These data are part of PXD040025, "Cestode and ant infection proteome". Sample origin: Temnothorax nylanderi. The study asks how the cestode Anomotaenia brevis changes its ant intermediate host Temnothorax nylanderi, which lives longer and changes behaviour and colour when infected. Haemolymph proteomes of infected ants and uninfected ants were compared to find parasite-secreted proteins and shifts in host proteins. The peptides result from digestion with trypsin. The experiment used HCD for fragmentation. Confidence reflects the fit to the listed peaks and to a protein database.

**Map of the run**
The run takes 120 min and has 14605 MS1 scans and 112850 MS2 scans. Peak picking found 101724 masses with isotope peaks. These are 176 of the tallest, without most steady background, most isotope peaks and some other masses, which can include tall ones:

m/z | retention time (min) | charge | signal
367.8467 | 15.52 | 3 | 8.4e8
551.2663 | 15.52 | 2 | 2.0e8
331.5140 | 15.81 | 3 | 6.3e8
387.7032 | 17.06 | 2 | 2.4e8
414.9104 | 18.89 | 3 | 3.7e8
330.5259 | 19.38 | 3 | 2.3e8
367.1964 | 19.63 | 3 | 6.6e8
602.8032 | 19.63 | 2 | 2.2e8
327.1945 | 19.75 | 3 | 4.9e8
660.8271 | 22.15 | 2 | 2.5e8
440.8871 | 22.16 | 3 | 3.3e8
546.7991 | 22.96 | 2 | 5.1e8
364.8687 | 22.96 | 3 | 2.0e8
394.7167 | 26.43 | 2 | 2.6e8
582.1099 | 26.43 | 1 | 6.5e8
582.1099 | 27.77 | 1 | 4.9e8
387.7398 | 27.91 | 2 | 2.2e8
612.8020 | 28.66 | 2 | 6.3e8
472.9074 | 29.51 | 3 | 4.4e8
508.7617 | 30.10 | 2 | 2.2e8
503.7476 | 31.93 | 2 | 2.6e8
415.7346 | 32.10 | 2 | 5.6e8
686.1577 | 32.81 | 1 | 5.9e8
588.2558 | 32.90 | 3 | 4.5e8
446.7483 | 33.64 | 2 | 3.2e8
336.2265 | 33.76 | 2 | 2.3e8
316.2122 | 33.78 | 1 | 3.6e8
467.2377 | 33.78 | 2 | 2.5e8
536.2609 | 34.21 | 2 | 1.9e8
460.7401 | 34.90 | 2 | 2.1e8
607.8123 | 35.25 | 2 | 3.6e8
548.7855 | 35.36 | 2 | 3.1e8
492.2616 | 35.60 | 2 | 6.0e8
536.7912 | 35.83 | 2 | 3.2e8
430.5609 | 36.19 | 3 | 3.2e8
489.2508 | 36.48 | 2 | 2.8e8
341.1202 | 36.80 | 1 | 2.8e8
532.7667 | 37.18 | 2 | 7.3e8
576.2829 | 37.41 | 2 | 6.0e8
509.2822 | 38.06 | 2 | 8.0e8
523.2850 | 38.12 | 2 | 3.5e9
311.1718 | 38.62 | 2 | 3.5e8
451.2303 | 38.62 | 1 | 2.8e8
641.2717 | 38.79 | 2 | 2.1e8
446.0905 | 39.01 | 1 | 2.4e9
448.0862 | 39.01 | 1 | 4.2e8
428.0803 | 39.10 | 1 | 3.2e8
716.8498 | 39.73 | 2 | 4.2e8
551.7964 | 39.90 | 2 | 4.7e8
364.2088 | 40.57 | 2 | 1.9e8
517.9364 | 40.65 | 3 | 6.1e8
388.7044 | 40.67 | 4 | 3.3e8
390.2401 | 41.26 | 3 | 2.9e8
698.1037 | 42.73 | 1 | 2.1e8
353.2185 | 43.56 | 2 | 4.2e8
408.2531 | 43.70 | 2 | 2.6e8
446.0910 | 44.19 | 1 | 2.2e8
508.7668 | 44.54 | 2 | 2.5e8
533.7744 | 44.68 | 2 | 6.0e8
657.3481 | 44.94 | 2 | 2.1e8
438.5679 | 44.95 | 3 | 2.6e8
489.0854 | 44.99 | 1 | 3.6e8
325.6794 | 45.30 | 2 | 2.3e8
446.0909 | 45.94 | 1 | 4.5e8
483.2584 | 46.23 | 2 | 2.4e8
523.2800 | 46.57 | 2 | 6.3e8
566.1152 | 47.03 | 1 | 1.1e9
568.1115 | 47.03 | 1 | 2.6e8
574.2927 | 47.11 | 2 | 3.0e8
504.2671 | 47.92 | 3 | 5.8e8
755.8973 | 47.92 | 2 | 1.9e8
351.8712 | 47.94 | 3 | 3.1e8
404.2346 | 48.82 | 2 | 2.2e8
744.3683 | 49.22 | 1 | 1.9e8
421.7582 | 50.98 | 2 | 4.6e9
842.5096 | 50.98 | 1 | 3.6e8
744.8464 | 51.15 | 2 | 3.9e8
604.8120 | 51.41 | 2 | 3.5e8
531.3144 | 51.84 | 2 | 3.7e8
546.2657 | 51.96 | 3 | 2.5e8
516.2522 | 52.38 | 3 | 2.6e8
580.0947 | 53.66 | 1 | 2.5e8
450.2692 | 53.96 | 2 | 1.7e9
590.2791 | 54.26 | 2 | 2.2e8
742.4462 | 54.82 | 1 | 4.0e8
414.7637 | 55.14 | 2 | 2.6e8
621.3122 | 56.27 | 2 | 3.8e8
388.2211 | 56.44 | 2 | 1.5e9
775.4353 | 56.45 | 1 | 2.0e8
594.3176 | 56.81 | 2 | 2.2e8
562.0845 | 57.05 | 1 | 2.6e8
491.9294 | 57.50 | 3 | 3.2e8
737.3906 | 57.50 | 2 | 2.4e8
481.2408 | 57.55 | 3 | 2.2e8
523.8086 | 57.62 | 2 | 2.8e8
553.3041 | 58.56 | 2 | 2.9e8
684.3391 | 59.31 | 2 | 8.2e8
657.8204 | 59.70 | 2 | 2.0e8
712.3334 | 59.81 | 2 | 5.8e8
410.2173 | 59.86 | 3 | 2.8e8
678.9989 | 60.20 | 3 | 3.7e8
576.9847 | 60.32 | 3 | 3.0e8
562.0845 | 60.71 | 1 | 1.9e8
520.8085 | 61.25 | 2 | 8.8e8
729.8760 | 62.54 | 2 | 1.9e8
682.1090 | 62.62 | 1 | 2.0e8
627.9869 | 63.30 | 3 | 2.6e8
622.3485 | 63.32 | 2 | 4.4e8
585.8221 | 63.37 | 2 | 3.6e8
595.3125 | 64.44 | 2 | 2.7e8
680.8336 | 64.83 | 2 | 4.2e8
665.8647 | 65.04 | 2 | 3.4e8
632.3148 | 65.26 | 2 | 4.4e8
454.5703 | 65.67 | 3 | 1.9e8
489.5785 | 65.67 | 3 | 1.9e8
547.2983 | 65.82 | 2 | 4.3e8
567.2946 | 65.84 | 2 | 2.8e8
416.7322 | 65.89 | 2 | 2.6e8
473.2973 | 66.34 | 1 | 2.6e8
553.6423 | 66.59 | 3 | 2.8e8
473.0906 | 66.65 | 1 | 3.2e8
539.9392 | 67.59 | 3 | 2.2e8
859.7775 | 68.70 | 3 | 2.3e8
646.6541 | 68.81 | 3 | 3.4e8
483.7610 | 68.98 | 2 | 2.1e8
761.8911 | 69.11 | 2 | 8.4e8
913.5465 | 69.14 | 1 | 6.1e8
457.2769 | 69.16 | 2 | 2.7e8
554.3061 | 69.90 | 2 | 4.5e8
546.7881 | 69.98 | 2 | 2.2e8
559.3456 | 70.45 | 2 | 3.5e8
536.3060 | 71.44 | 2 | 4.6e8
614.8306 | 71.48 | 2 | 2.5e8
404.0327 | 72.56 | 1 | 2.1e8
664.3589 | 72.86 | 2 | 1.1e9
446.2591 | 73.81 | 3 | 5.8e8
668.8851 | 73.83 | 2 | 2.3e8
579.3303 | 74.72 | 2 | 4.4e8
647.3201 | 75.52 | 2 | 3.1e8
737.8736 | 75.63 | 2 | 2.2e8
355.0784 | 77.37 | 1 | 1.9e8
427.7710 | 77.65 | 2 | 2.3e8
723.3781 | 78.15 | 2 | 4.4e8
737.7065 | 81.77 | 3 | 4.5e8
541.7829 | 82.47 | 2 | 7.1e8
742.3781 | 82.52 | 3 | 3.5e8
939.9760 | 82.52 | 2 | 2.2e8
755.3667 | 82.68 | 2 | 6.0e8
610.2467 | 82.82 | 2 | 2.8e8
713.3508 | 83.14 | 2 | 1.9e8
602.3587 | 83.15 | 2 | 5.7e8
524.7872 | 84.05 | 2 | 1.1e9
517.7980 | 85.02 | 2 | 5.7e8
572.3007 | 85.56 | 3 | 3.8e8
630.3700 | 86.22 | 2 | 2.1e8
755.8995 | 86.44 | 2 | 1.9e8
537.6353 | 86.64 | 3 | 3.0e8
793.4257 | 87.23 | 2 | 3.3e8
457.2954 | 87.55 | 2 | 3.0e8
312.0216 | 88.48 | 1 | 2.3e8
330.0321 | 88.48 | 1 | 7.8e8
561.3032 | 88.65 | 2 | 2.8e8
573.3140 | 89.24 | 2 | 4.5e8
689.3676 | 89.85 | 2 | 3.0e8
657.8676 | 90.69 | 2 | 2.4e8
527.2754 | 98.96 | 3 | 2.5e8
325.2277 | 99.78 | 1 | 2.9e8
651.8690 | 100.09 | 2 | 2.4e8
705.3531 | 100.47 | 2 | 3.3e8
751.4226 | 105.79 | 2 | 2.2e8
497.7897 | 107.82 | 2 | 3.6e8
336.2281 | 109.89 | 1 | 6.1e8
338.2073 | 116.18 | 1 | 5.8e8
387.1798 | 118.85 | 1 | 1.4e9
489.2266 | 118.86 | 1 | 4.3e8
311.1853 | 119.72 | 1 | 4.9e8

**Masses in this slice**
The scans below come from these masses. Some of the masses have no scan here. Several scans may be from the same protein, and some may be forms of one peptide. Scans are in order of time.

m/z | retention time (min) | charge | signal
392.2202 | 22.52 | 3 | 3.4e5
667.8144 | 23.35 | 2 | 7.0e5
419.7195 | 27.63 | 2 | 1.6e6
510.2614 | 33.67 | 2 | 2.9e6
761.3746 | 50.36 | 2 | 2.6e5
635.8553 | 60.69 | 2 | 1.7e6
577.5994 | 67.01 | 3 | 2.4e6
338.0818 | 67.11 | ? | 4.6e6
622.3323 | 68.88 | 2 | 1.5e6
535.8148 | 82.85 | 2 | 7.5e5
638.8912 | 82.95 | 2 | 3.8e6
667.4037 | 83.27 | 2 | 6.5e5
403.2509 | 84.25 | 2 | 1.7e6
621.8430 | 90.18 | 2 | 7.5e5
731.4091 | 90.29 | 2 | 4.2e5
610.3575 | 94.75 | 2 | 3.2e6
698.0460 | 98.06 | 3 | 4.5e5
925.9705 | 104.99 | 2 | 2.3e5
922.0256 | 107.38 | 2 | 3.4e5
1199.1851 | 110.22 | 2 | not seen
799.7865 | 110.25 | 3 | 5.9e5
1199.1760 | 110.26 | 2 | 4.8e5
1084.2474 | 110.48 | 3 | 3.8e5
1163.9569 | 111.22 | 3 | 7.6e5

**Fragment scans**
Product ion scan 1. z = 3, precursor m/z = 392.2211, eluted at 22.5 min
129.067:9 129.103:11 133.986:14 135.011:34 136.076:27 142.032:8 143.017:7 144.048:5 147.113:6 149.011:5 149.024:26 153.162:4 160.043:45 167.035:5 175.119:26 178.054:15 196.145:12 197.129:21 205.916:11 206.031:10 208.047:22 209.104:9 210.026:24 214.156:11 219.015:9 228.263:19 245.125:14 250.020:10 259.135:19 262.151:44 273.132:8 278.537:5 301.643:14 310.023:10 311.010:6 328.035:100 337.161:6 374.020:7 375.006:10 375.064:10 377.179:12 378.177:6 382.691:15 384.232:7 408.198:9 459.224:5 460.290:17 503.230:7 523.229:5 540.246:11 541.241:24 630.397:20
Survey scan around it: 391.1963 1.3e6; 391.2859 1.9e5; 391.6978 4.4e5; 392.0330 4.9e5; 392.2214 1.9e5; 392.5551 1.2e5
Interpretation: HAQAHGLSVVR
Chance of being right: 0.90
Next best: n/a
From: Methionine aminopeptidase (LOC112458235, A0A6J1Q5N0, Temnothorax curvispinosus)
Peaks accounted for:
  175.119 y(1) +R
  460.290 y(4) +SVV
  630.397 y(6) +GL
  384.232 y(7) 2+ +H
  209.104 b(2) +HA
  337.161 b(3) +Q
  408.198 b(4) +A
  273.132 b(5) 2+ +H
  301.643 b(6) 2+ +G

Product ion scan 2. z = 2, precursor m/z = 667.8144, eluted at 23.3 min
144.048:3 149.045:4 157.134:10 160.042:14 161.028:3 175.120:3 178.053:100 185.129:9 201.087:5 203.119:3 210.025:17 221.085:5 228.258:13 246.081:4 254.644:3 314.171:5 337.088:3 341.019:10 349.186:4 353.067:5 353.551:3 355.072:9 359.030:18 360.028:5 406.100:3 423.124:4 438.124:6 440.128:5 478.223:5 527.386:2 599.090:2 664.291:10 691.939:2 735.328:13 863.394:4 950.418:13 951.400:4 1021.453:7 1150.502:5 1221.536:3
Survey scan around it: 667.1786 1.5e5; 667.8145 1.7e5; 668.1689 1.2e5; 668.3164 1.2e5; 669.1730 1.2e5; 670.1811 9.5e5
Interpretation: LAEASQAADESSR
Chance of being right: 0.99
Next best: n/a
From: Tropomyosin-1 (LOC112456225, A0A6J1PYG4, Temnothorax curvispinosus)
Peaks accounted for:
  175.120 y(1) +R
  349.186 y(3) +SS
  478.223 y(4) +E
  664.291 y(6) +AD
  735.328 y(7) +A
  863.394 y(8) +Q
  950.418 y(9) +S
  1021.453 y(10) +A
  1150.502 y(11) +E
  1221.536 y(12) +A
  185.129 b(2) +LA
  314.171 b(3) +E
  157.134 a(2)

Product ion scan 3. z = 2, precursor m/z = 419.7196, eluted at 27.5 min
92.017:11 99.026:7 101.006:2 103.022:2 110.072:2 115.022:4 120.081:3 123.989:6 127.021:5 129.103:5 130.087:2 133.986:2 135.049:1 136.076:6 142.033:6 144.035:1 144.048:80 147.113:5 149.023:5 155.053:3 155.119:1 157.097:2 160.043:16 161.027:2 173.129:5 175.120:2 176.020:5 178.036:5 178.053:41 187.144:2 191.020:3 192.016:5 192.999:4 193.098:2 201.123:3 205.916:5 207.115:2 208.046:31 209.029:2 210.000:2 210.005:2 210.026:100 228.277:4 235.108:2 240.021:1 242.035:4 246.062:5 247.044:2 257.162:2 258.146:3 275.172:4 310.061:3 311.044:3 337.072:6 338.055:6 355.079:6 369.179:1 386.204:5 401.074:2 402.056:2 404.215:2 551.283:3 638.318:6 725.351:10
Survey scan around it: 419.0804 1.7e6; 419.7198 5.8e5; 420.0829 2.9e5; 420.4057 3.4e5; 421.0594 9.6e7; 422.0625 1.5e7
Interpretation: LSSFEQK
Chance of being right: 0.90
Next best: n/a
From: Malate dehydrogenase (LOC112463320, A0A6J1QU99, Temnothorax curvispinosus)
Peaks accounted for:
  147.113 y(1) +K
  275.172 y(2) +Q
  404.215 y(3) +E
  551.283 y(4) +F
  638.318 y(5) +S
  725.351 y(6) +S
  201.123 b(2) +LS
  129.103 y(1)-H2O
  130.087 y(1)-NH3
  257.162 y(2)-H2O
  258.146 y(2)-NH3
  386.204 y(3)-H2O
  173.129 a(2)
  120.081 imm. F

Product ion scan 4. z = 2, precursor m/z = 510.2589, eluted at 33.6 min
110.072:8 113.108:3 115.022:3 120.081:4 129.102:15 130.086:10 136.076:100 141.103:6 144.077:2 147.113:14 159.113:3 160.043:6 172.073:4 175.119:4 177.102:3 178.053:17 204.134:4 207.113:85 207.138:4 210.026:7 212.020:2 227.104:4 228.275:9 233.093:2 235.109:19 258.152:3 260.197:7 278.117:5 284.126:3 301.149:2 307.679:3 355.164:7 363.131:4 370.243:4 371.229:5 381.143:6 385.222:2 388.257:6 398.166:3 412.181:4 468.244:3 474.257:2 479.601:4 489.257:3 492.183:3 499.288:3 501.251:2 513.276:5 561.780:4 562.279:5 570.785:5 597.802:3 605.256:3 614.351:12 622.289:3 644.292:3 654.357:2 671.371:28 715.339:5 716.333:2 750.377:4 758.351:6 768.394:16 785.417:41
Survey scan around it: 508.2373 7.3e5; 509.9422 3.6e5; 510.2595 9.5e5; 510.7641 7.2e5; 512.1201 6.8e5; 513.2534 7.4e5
Interpretation: AYNGPEQLK
Chance of being right: 0.90
Next best: n/a
From: Malate dehydrogenase (LOC112463320, A0A6J1QU99, Temnothorax curvispinosus)
Peaks accounted for:
  147.113 y(1) +K
  260.197 y(2) +L
  388.257 y(3) +Q
  614.351 y(5) +PE
  307.679 y(5) 2+
  671.371 y(6) +G
  785.417 y(7) +N
  235.109 b(2) +AY
  129.102 y(1)-H2O
  130.086 y(1)-NH3
  370.243 y(3)-H2O
  371.229 y(3)-NH3
  499.288 y(4)-H2O
  768.394 y(7)-NH3
  207.113 a(2)
  144.077 int(NG-CO)
  172.073 int(NG)
  227.104 int(PE)
  284.126 int(GPE)
  355.164 int(PEQ)
  398.166 int(NGPE)
  412.181 int(GPEQ)
  468.244 int(PEQL)
  136.076 imm. Y

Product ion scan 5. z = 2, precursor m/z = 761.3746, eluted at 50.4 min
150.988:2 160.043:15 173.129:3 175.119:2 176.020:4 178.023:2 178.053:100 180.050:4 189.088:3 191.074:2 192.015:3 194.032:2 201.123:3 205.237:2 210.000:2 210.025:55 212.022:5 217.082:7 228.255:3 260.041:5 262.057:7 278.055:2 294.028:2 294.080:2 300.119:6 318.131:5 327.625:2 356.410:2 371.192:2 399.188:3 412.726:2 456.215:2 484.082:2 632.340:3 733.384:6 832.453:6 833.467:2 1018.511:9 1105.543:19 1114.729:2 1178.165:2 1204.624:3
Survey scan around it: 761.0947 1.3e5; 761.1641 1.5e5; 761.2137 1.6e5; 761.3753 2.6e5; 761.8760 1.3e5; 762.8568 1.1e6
Interpretation: SETVSGEVTEIQSR
Chance of being right: 0.99
Next best: n/a
From: Uncharacterized protein LOC112461407 (LOC112461407, A0A6J1QPE5, Temnothorax curvispinosus)
Peaks accounted for:
  175.119 y(1) +R
  632.340 y(5)
  733.384 y(6) +T
  832.453 y(7) +V
  1018.511 y(9) +GE
  1105.543 y(10) +S
  1204.624 y(11) +V
  217.082 b(2) +SE
  318.131 b(3) +T
  300.119 b(3)-H2O
  399.188 b(4)-H2O
  189.088 a(2)
  371.192 int(EIQ)

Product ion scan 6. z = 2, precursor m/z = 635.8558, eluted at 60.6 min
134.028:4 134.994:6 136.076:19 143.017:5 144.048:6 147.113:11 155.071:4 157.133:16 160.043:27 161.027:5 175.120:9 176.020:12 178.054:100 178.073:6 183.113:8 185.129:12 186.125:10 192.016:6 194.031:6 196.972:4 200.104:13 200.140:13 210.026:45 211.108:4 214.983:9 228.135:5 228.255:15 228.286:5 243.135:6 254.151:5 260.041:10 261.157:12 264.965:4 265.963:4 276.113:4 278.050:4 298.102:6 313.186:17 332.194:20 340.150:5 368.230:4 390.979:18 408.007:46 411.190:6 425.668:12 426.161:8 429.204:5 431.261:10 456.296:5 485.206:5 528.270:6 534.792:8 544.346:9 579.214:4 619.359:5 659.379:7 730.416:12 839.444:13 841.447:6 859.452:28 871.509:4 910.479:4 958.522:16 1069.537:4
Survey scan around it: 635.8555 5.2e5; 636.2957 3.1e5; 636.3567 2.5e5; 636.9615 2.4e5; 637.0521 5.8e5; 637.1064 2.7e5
Interpretation: LAQVEADLVANK
Chance of being right: 0.99
Next best: n/a
From: Tropomyosin-1 (LOC112456225, A0A6J1PYG4, Temnothorax curvispinosus)
Peaks accounted for:
  147.113 y(1) +K
  261.157 y(2) +N
  332.194 y(3) +A
  431.261 y(4) +V
  544.346 y(5) +L
  659.379 y(6) +D
  730.416 y(7) +A
  859.452 y(8) +E
  958.522 y(9) +V
  185.129 b(2) +LA
  313.186 b(3) +Q
  841.447 y(8)-H2O
  534.792 y(10)-H2O 2+
  157.133 a(2)

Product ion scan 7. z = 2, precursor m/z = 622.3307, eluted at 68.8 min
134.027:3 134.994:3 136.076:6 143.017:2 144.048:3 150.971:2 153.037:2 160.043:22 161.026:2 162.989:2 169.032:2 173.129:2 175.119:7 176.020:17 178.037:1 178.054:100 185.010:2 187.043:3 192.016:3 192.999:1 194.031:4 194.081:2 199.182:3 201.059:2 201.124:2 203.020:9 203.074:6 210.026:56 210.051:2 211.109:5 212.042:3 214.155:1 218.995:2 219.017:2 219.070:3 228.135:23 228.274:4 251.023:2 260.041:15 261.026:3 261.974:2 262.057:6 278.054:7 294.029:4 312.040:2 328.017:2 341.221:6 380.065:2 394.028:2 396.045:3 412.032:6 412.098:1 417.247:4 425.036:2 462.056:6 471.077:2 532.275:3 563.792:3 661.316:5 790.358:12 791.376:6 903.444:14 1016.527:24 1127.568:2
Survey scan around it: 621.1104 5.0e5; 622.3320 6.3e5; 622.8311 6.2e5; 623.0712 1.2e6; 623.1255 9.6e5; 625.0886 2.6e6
Interpretation: VQLIEEDLER
Chance of being right: 0.99
Next best: n/a
From: Tropomyosin-1 (LOC112456225, A0A6J1PYG4, Temnothorax curvispinosus)
Peaks accounted for:
  175.119 y(1) +R
  417.247 y(3) +LE
  532.275 y(4) +D
  661.316 y(5) +E
  790.358 y(6) +E
  903.444 y(7) +I
  1016.527 y(8) +L
  228.135 b(2) +VQ
  341.221 b(3) +L
  1127.568 y(9)-NH3
  563.792 y(9)-H2O 2+
  211.109 b(2)-NH3

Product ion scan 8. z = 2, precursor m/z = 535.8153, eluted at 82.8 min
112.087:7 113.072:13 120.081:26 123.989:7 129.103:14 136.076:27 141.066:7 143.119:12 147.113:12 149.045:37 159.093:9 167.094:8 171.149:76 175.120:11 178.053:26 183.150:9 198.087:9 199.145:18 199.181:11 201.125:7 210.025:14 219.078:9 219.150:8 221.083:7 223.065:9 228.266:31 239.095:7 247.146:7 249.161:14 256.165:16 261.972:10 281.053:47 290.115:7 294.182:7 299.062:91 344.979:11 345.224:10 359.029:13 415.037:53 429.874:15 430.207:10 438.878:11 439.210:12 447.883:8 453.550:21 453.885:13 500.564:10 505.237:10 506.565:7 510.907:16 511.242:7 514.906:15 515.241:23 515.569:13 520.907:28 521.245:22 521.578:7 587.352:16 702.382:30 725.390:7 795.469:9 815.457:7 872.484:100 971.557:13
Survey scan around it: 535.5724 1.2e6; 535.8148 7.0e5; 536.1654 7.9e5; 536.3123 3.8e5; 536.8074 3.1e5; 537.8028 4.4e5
Interpretation: VVGIDLEGIR
Chance of being right: 0.99
Next best: n/a
From: Glycine-rich cell wall structural protein 1.0 (LOC112459557, A0A6J1QAZ7, Temnothorax curvispinosus)
Peaks accounted for:
  175.120 y(1) +R
  345.224 y(3) +GI
  587.352 y(5) +LE
  294.182 y(5) 2+
  702.382 y(6) +D
  815.457 y(7) +I
  872.484 y(8) +G
  971.557 y(9) +V
  199.145 b(2) +VV
  256.165 b(3) +G
  171.149 a(2)
  112.087 imm. R-NH3

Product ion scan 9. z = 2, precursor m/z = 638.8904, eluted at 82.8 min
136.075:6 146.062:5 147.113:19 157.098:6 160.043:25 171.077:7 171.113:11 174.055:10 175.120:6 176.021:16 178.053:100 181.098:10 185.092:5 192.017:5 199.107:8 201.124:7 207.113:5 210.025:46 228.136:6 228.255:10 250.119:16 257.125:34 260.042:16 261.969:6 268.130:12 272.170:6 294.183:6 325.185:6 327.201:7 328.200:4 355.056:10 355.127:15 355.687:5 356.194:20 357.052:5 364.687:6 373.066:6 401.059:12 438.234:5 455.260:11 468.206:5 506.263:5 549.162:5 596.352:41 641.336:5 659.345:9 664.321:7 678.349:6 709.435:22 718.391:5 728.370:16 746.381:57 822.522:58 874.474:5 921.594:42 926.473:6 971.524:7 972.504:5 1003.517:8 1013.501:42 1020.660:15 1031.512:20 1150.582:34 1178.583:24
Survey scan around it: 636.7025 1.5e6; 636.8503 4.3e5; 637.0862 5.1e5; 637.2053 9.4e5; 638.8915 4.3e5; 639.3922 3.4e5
Interpretation: GAQVVIIPAGVPR
Chance of being right: 0.99
Next best: n/a
From: Malate dehydrogenase (LOC112463320, A0A6J1QU99, Temnothorax curvispinosus)
Peaks accounted for:
  175.120 y(1) +R
  272.170 y(2) +P
  596.352 y(6)
  709.435 y(7) +I
  822.522 y(8) +I
  921.594 y(9) +V
  1020.660 y(10) +V
  257.125 b(3) +GAQ
  356.194 b(4) +V
  455.260 b(5) +V
  438.234 b(5)-NH3
  328.200 a(4)
  228.136 int(AGV)
  327.201 int(QVV)

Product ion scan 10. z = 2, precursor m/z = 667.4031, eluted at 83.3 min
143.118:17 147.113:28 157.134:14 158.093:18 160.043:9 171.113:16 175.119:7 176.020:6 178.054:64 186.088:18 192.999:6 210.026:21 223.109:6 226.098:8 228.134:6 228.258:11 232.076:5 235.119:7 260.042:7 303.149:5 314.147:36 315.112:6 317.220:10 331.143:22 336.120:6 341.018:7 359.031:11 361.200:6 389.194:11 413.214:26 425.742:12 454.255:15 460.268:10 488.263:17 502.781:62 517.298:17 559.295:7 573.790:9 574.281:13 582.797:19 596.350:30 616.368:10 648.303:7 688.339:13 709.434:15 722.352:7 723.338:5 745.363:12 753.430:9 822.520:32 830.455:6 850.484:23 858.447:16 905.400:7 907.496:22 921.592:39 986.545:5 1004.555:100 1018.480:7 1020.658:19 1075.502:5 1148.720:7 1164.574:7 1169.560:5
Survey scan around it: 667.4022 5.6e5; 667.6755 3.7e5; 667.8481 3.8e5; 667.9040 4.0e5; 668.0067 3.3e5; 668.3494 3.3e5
Against scan 9, the neutral mass is about 57.03 Da heavier. The peaks in common include scan 9's y(1), y(6), y(7), y(8), y(9) and y(10). Shifted by that mass: scan 9's b(3) to 314.147, b(4) to 413.214.
Interpretation: [+57.0215]-GAQVVIIPAGVPR
Chance of being right: 0.70
Next best: something else - 0.30
From: Malate dehydrogenase (LOC112463320, A0A6J1QU99, Temnothorax curvispinosus), if the peptide is right
Peaks accounted for:
  175.119 y(1) +R
  596.350 y(6)
  709.434 y(7) +I
  822.520 y(8) +I
  921.592 y(9) +V
  1020.658 y(10) +V
  1148.720 y(11) +Q
  186.088 b(2) +[+57.0215]-GA
  314.147 b(3) +Q
  413.214 b(4) +V
  158.093 a(2)
  228.134 int(AGV)

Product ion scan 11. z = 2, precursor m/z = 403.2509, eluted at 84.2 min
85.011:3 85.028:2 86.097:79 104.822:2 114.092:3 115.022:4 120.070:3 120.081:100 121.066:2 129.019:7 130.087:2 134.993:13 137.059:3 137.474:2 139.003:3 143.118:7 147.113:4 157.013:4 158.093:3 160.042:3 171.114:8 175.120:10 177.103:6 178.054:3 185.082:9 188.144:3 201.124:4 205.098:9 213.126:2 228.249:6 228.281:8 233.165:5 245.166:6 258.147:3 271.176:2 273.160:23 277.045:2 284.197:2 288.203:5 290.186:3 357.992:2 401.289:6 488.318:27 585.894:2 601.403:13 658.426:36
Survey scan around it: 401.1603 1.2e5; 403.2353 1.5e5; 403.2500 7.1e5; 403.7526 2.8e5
Interpretation: FGLSLIR
Chance of being right: 0.99
Next best: n/a
From: Malate dehydrogenase (LOC112463320, A0A6J1QU99, Temnothorax curvispinosus)
Peaks accounted for:
  175.120 y(1) +R
  288.203 y(2) +I
  401.289 y(3) +L
  488.318 y(4) +S
  601.403 y(5) +L
  658.426 y(6) +G
  205.098 b(2) +FG
  158.093 y(1)-NH3
  271.176 y(2)-NH3
  177.103 a(2)
  290.186 a(3)
  143.118 int(GL-CO)
  171.114 int(GL)
  201.124 int(LS)
  258.147 int(GLS)
  86.097 imm. L/I
  120.081 imm. F

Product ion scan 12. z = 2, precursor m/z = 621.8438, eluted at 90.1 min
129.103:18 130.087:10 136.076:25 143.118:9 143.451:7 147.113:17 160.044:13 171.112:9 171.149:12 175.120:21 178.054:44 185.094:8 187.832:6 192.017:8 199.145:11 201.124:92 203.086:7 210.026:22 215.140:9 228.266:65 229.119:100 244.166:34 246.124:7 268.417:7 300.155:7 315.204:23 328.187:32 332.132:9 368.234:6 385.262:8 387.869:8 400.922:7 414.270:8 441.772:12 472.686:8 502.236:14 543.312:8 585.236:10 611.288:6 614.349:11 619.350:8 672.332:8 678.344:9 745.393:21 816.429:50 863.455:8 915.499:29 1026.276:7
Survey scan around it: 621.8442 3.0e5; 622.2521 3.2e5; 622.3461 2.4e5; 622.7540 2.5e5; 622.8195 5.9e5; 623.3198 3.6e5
Interpretation: DLVVAMAEVAPK
Chance of being right: 0.99
Next best: n/a
From: Malate dehydrogenase (LOC112463320, A0A6J1QU99, Temnothorax curvispinosus)
Peaks accounted for:
  147.113 y(1) +K
  244.166 y(2) +P
  315.204 y(3) +A
  414.270 y(4) +V
  543.312 y(5) +E
  614.349 y(6) +A
  745.393 y(7) +M
  816.429 y(8) +A
  915.499 y(9) +V
  229.119 b(2) +DL
  328.187 b(3) +V
  129.103 y(1)-H2O
  130.087 y(1)-NH3
  201.124 a(2)
  143.118 int(VA-CO)
  171.112 int(VA)
  171.149 int(VV-CO)
  199.145 int(VV)
  203.086 int(AM)
  300.155 int(AEV)

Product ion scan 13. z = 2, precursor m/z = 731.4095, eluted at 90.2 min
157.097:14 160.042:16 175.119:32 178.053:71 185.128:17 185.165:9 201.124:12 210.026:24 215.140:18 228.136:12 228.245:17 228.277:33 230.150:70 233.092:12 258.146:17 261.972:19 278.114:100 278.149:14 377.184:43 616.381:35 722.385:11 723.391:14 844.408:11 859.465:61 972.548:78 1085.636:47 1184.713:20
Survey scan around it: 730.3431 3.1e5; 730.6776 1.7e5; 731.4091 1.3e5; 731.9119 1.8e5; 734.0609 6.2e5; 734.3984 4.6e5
Interpretation: YNVLLQDSGIALR
Chance of being right: 0.98
Next best: n/a
From: thioredoxin-dependent peroxiredoxin (LOC112460254, A0A6J1QE87, Temnothorax curvispinosus)
Peaks accounted for:
  175.119 y(1) +R
  616.381 y(6)
  859.465 y(8) +QD
  972.548 y(9) +L
  1085.636 y(10) +L
  1184.713 y(11) +V
  278.114 b(2) +YN
  377.184 b(3) +V
  185.128 int(IA)
  258.146 int(SGI)

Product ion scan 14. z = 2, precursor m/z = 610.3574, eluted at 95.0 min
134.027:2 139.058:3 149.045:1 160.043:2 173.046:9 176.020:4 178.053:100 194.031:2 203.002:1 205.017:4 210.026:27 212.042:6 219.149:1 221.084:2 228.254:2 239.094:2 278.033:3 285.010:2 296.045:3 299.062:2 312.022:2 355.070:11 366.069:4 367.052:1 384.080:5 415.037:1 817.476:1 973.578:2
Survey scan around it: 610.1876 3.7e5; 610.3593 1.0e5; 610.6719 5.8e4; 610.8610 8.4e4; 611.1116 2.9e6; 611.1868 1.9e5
Interpretation: VFGVTTLDIVR
Chance of being right: 0.60
Next best: something else - 0.40
From: Malate dehydrogenase (LOC112463320, A0A6J1QU99, Temnothorax curvispinosus), if the peptide is right
Peaks accounted for:
  817.476 y(7)
  973.578 y(9) +GV
  219.149 a(2)

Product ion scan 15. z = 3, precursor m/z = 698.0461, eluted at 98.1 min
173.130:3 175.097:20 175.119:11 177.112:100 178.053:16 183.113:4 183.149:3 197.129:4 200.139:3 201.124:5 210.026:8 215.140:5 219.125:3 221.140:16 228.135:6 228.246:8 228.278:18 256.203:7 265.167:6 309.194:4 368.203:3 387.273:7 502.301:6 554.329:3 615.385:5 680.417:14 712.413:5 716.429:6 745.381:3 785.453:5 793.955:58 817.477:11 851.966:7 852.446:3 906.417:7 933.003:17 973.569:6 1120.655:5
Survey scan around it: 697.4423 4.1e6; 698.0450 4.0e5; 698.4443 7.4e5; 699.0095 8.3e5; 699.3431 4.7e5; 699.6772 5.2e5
Interpretation: AGVYDPNRVFGVTTLDIVR
Chance of being right: 0.99
Next best: n/a
From: Malate dehydrogenase (LOC112463320, A0A6J1QU99, Temnothorax curvispinosus)
Peaks accounted for:
  175.119 y(1) +R
  387.273 y(3) +IV
  502.301 y(4) +D
  615.385 y(5) +L
  716.429 y(6) +T
  817.477 y(7) +T
  973.569 y(9) +GV
  793.955 y(14) 2+
  933.003 y(16) 2+ +YD
  228.135 b(3) +AGV
  200.139 a(3)
  368.203 int(PNR)

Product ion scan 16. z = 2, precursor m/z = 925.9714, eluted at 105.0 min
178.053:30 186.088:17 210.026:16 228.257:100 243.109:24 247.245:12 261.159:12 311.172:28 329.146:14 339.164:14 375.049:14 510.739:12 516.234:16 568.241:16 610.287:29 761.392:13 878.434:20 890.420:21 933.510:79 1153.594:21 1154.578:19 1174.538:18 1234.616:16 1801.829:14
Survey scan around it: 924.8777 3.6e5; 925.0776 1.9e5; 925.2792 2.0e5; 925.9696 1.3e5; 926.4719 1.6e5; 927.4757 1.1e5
Interpretation: QGGLGGDLGYPLLSDFNK
Chance of being right: 0.90
Next best: n/a
From: thioredoxin-dependent peroxiredoxin (LOC112460254, A0A6J1QE87, Temnothorax curvispinosus)
Peaks accounted for:
  261.159 y(2) +NK
  610.287 y(5) +SDF
  933.510 y(8) +PLL
  1153.594 y(10) +GY
  186.088 b(2) +QG
  243.109 b(3) +G
  568.241 b(7)-NH3

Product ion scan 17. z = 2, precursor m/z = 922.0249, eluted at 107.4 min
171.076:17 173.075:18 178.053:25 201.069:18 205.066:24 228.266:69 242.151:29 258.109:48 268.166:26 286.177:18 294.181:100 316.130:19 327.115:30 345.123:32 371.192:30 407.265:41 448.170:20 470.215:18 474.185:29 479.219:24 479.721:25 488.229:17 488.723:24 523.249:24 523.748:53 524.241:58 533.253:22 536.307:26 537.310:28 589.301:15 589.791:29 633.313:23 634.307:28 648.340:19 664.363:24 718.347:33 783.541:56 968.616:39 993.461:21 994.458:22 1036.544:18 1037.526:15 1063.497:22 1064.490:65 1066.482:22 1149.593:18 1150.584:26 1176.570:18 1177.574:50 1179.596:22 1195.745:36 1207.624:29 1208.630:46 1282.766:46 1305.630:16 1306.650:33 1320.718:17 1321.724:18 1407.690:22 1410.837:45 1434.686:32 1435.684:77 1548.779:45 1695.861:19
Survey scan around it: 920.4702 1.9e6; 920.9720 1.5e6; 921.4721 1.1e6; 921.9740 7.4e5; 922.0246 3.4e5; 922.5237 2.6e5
Interpretation: VSVM[+15.9949]GASGGIGQPLSLLLK
Chance of being right: 0.90
Next best: n/a
From: Malate dehydrogenase (LOC112463320, A0A6J1QU99, Temnothorax curvispinosus)
Peaks accounted for:
  783.541 y(7)
  968.616 y(9) +GQ
  1195.745 y(12) +GGI
  1282.766 y(13) +S
  1410.837 y(15) +GA
  286.177 b(3) +VSV
  268.166 b(3)-H2O

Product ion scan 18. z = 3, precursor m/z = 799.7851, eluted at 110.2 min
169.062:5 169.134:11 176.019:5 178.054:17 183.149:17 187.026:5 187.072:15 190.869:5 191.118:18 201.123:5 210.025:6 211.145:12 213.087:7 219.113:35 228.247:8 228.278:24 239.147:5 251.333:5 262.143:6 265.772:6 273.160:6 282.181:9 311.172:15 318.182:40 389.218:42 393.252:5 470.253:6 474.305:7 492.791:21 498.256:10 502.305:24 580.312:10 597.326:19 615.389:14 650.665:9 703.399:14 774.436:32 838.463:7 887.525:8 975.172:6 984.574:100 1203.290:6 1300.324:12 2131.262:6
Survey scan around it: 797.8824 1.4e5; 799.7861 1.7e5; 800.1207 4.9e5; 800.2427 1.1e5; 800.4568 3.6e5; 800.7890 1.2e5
Interpretation: AFVAIISNPVNSTVPIASEVLQK
Chance of being right: 0.90
Next best: n/a
From: Malate dehydrogenase (LOC112463320, A0A6J1QU99, Temnothorax curvispinosus)
Peaks accounted for:
  703.399 y(6)
  774.436 y(7) +A
  887.525 y(8) +I
  984.574 y(9) +P
  492.791 y(9) 2+
  219.113 b(2) +AF
  318.182 b(3) +V
  389.218 b(4) +A
  502.305 b(5) +I
  615.389 b(6) +I
  191.118 a(2)
  474.305 a(5)
  183.149 int(PI-CO)
  201.123 int(IS)
  211.145 int(PI)
  282.181 int(PIA)
  311.172 int(NPV)
  498.256 int(PIASE)
  597.326 int(PIASEV)

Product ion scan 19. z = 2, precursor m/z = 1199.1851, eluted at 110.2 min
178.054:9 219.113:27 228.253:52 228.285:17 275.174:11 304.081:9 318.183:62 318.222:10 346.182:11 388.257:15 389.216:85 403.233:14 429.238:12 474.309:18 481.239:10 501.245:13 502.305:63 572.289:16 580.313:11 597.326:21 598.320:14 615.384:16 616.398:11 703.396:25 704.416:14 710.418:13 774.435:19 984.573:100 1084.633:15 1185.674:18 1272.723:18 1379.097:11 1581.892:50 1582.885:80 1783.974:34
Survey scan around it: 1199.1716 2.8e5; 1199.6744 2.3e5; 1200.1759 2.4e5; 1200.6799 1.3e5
The same neutral mass as scan 18, in a different charge state and at about the same time. Recurring here: scan 18's b(2), b(3), b(4), b(5), b(6), y(6), y(7) and y(9).
Interpretation: AFVAIISNPVNSTVPIASEVLQK
Chance of being right: 0.90
Next best: n/a
From: Malate dehydrogenase (LOC112463320, A0A6J1QU99, Temnothorax curvispinosus)
Peaks accounted for:
  275.174 y(2) +QK
  388.257 y(3) +L
  703.396 y(6) +SEV
  774.435 y(7) +A
  984.573 y(9) +PI
  1581.892 y(15)
  219.113 b(2) +AF
  318.183 b(3) +V
  389.216 b(4) +A
  502.305 b(5) +I
  615.384 b(6) +I
  474.309 a(5)
  429.238 int(SEVL)
  597.326 int(PIASEV)
  598.320 int(PVNSTV)
  1582.885 y(15) isotope

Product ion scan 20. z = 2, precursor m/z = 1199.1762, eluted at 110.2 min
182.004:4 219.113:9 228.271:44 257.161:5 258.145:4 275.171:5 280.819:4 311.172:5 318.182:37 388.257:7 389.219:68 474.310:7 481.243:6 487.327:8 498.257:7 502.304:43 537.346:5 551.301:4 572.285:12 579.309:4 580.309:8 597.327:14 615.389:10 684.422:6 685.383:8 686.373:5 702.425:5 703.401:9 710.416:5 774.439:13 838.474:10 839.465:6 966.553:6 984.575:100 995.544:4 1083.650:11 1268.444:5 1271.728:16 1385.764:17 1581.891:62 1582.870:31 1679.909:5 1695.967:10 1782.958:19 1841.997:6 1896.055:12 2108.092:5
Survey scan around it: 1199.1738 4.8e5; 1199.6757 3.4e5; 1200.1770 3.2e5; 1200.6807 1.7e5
The same neutral mass as scan 18, in a different charge state and at about the same time. Shared peaks include that scan's b(2), b(3), b(4), b(5), b(6), y(6), y(7) and y(9).
Interpretation: AFVAIISNPVNSTVPIASEVLQK
Chance of being right: 0.99
Next best: n/a
From: Malate dehydrogenase (LOC112463320, A0A6J1QU99, Temnothorax curvispinosus)
Peaks accounted for:
  275.171 y(2) +QK
  388.257 y(3) +L
  487.327 y(4) +V
  703.401 y(6) +SE
  774.439 y(7) +A
  984.575 y(9) +PI
  1083.650 y(10) +V
  1271.728 y(12) +ST
  1385.764 y(13) +N
  1581.891 y(15) +PV
  1782.958 y(17) +SN
  1896.055 y(18) +I
  219.113 b(2) +AF
  318.182 b(3) +V
  389.219 b(4) +A
  502.304 b(5) +I
  615.389 b(6) +I
  702.425 b(7) +S
  257.161 y(2)-H2O
  258.145 y(2)-NH3
  685.383 y(6)-H2O
  686.373 y(6)-NH3
  839.465 y(16)-H2O 2+
  474.310 a(5)
  311.172 int(NPV)
  498.257 int(PIASE)
  597.327 int(PIASEV)

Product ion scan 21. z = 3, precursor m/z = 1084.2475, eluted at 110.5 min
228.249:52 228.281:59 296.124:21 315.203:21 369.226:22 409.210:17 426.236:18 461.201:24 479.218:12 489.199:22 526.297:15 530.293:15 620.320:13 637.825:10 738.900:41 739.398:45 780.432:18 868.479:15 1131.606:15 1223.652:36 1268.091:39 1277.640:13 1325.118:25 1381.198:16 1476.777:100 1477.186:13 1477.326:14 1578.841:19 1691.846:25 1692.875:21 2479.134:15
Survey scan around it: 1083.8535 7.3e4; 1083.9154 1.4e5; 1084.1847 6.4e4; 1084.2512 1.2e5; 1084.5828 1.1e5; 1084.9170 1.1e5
Interpretation: QSPLVTELSLYDIVNTPGVGADLSHINTPAK isolated at M+1
Chance of being right: 0.85
Next best: something else - 0.15
From: Malate dehydrogenase (LOC112463320, A0A6J1QU99, Temnothorax curvispinosus)
Peaks accounted for:
  315.203 y(3) +PAK
  530.293 y(5) +NT
  780.432 y(7) +HI
  1223.652 y(12)
  1476.777 y(15) +PGV
  738.900 y(15) 2+
  1691.846 y(17) +NT
  426.236 b(4)
  868.479 b(8)
  296.124 b(3)-NH3
  409.210 b(4)-NH3
  739.398 y(15) 2+ isotope

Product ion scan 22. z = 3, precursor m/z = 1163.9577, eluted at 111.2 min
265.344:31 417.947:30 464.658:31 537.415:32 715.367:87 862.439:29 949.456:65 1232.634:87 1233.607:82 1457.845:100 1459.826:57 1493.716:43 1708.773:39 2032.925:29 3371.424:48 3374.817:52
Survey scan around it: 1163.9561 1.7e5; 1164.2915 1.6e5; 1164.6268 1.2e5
Interpretation: VNVPVIGGHSGITIIPLISQC[+57.0215]TPSVSFPDDQLK isolated at M+1
Chance of being right: 0.60
Next best: something else - 0.40
From: Malate dehydrogenase (LOC112463320, A0A6J1QU99, Temnothorax curvispinosus), if the peptide is right
Peaks accounted for:
  715.367 y(6)
  862.439 y(7) +F
  949.456 y(8) +S
  1232.634 y(11) +PSV
  1493.716 y(13) +C[+57.0215]T
  1708.773 y(15) +SQ
  1457.845 b(15)

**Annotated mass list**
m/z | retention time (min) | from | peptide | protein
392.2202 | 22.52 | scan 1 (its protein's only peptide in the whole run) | HAQAHGLSVVR | Methionine aminopeptidase (A0A6J1Q5N0) (rests on one peptide)
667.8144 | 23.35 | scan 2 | LAEASQAADESSR | Tropomyosin-1 (A0A6J1PYG4)
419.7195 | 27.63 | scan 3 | LSSFEQK | Malate dehydrogenase (A0A6J1QU99)
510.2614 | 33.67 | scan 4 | AYNGPEQLK | Malate dehydrogenase (A0A6J1QU99)
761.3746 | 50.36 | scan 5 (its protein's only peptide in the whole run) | SETVSGEVTEIQSR | Uncharacterized protein LOC112461407 (A0A6J1QPE5) (rests on one peptide)
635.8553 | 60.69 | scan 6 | LAQVEADLVANK | Tropomyosin-1 (A0A6J1PYG4)
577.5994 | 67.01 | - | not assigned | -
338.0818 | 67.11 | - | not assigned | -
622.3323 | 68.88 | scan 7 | VQLIEEDLER | Tropomyosin-1 (A0A6J1PYG4)
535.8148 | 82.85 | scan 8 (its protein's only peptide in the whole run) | VVGIDLEGIR | Glycine-rich cell wall structural protein 1.0 (A0A6J1QAZ7) (rests on one peptide)
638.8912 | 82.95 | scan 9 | GAQVVIIPAGVPR | Malate dehydrogenase (A0A6J1QU99)
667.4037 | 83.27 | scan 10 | [+57.0215]-GAQVVIIPAGVPR (uncertain) | Malate dehydrogenase (A0A6J1QU99), if the peptide is right
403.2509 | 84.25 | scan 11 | FGLSLIR | Malate dehydrogenase (A0A6J1QU99)
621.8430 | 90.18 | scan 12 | DLVVAMAEVAPK | Malate dehydrogenase (A0A6J1QU99)
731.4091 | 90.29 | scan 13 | YNVLLQDSGIALR | thioredoxin-dependent peroxiredoxin (A0A6J1QE87)
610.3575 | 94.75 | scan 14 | VFGVTTLDIVR (uncertain) | Malate dehydrogenase (A0A6J1QU99), if the peptide is right
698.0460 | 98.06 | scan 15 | AGVYDPNRVFGVTTLDIVR | Malate dehydrogenase (A0A6J1QU99)
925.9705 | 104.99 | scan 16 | QGGLGGDLGYPLLSDFNK | thioredoxin-dependent peroxiredoxin (A0A6J1QE87)
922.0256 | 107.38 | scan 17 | VSVM[+15.9949]GASGGIGQPLSLLLK | Malate dehydrogenase (A0A6J1QU99)
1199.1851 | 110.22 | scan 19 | AFVAIISNPVNSTVPIASEVLQK | Malate dehydrogenase (A0A6J1QU99)
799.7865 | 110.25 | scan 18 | AFVAIISNPVNSTVPIASEVLQK | Malate dehydrogenase (A0A6J1QU99)
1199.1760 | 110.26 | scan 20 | AFVAIISNPVNSTVPIASEVLQK | Malate dehydrogenase (A0A6J1QU99)
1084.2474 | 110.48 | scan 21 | QSPLVTELSLYDIVNTPGVGADLSHINTPAK isolated at M+1 | Malate dehydrogenase (A0A6J1QU99)
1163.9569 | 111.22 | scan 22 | VNVPVIGGHSGITIIPLISQC[+57.0215]TPSVSFPDDQLK isolated at M+1 (uncertain) | Malate dehydrogenase (A0A6J1QU99), if the peptide is right

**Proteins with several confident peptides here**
- Scans 2, 6 and 7: 3 peptides of Tropomyosin-1 (LOC112456225, A0A6J1PYG4, Temnothorax curvispinosus). These scans cover residues 50-61, 92-101 and 113-125 of its 284 residues.
- Scans 3, 4, 9, 11, 12, 15, 17, 18, 19, 20 and 21: 9 peptides of Malate dehydrogenase (LOC112463320, A0A6J1QU99, Temnothorax curvispinosus). These scans cover residues 30-79, 82-90, 95-107, 126-179, 261-267 and 311-317 of its 340 residues. Scans 10, 14 and 22 may belong here too.
- Scans 13 and 16: 2 peptides of thioredoxin-dependent peroxiredoxin (LOC112460254, A0A6J1QE87, Temnothorax curvispinosus). These scans cover residues 136-153 and 159-171 of its 242 residues.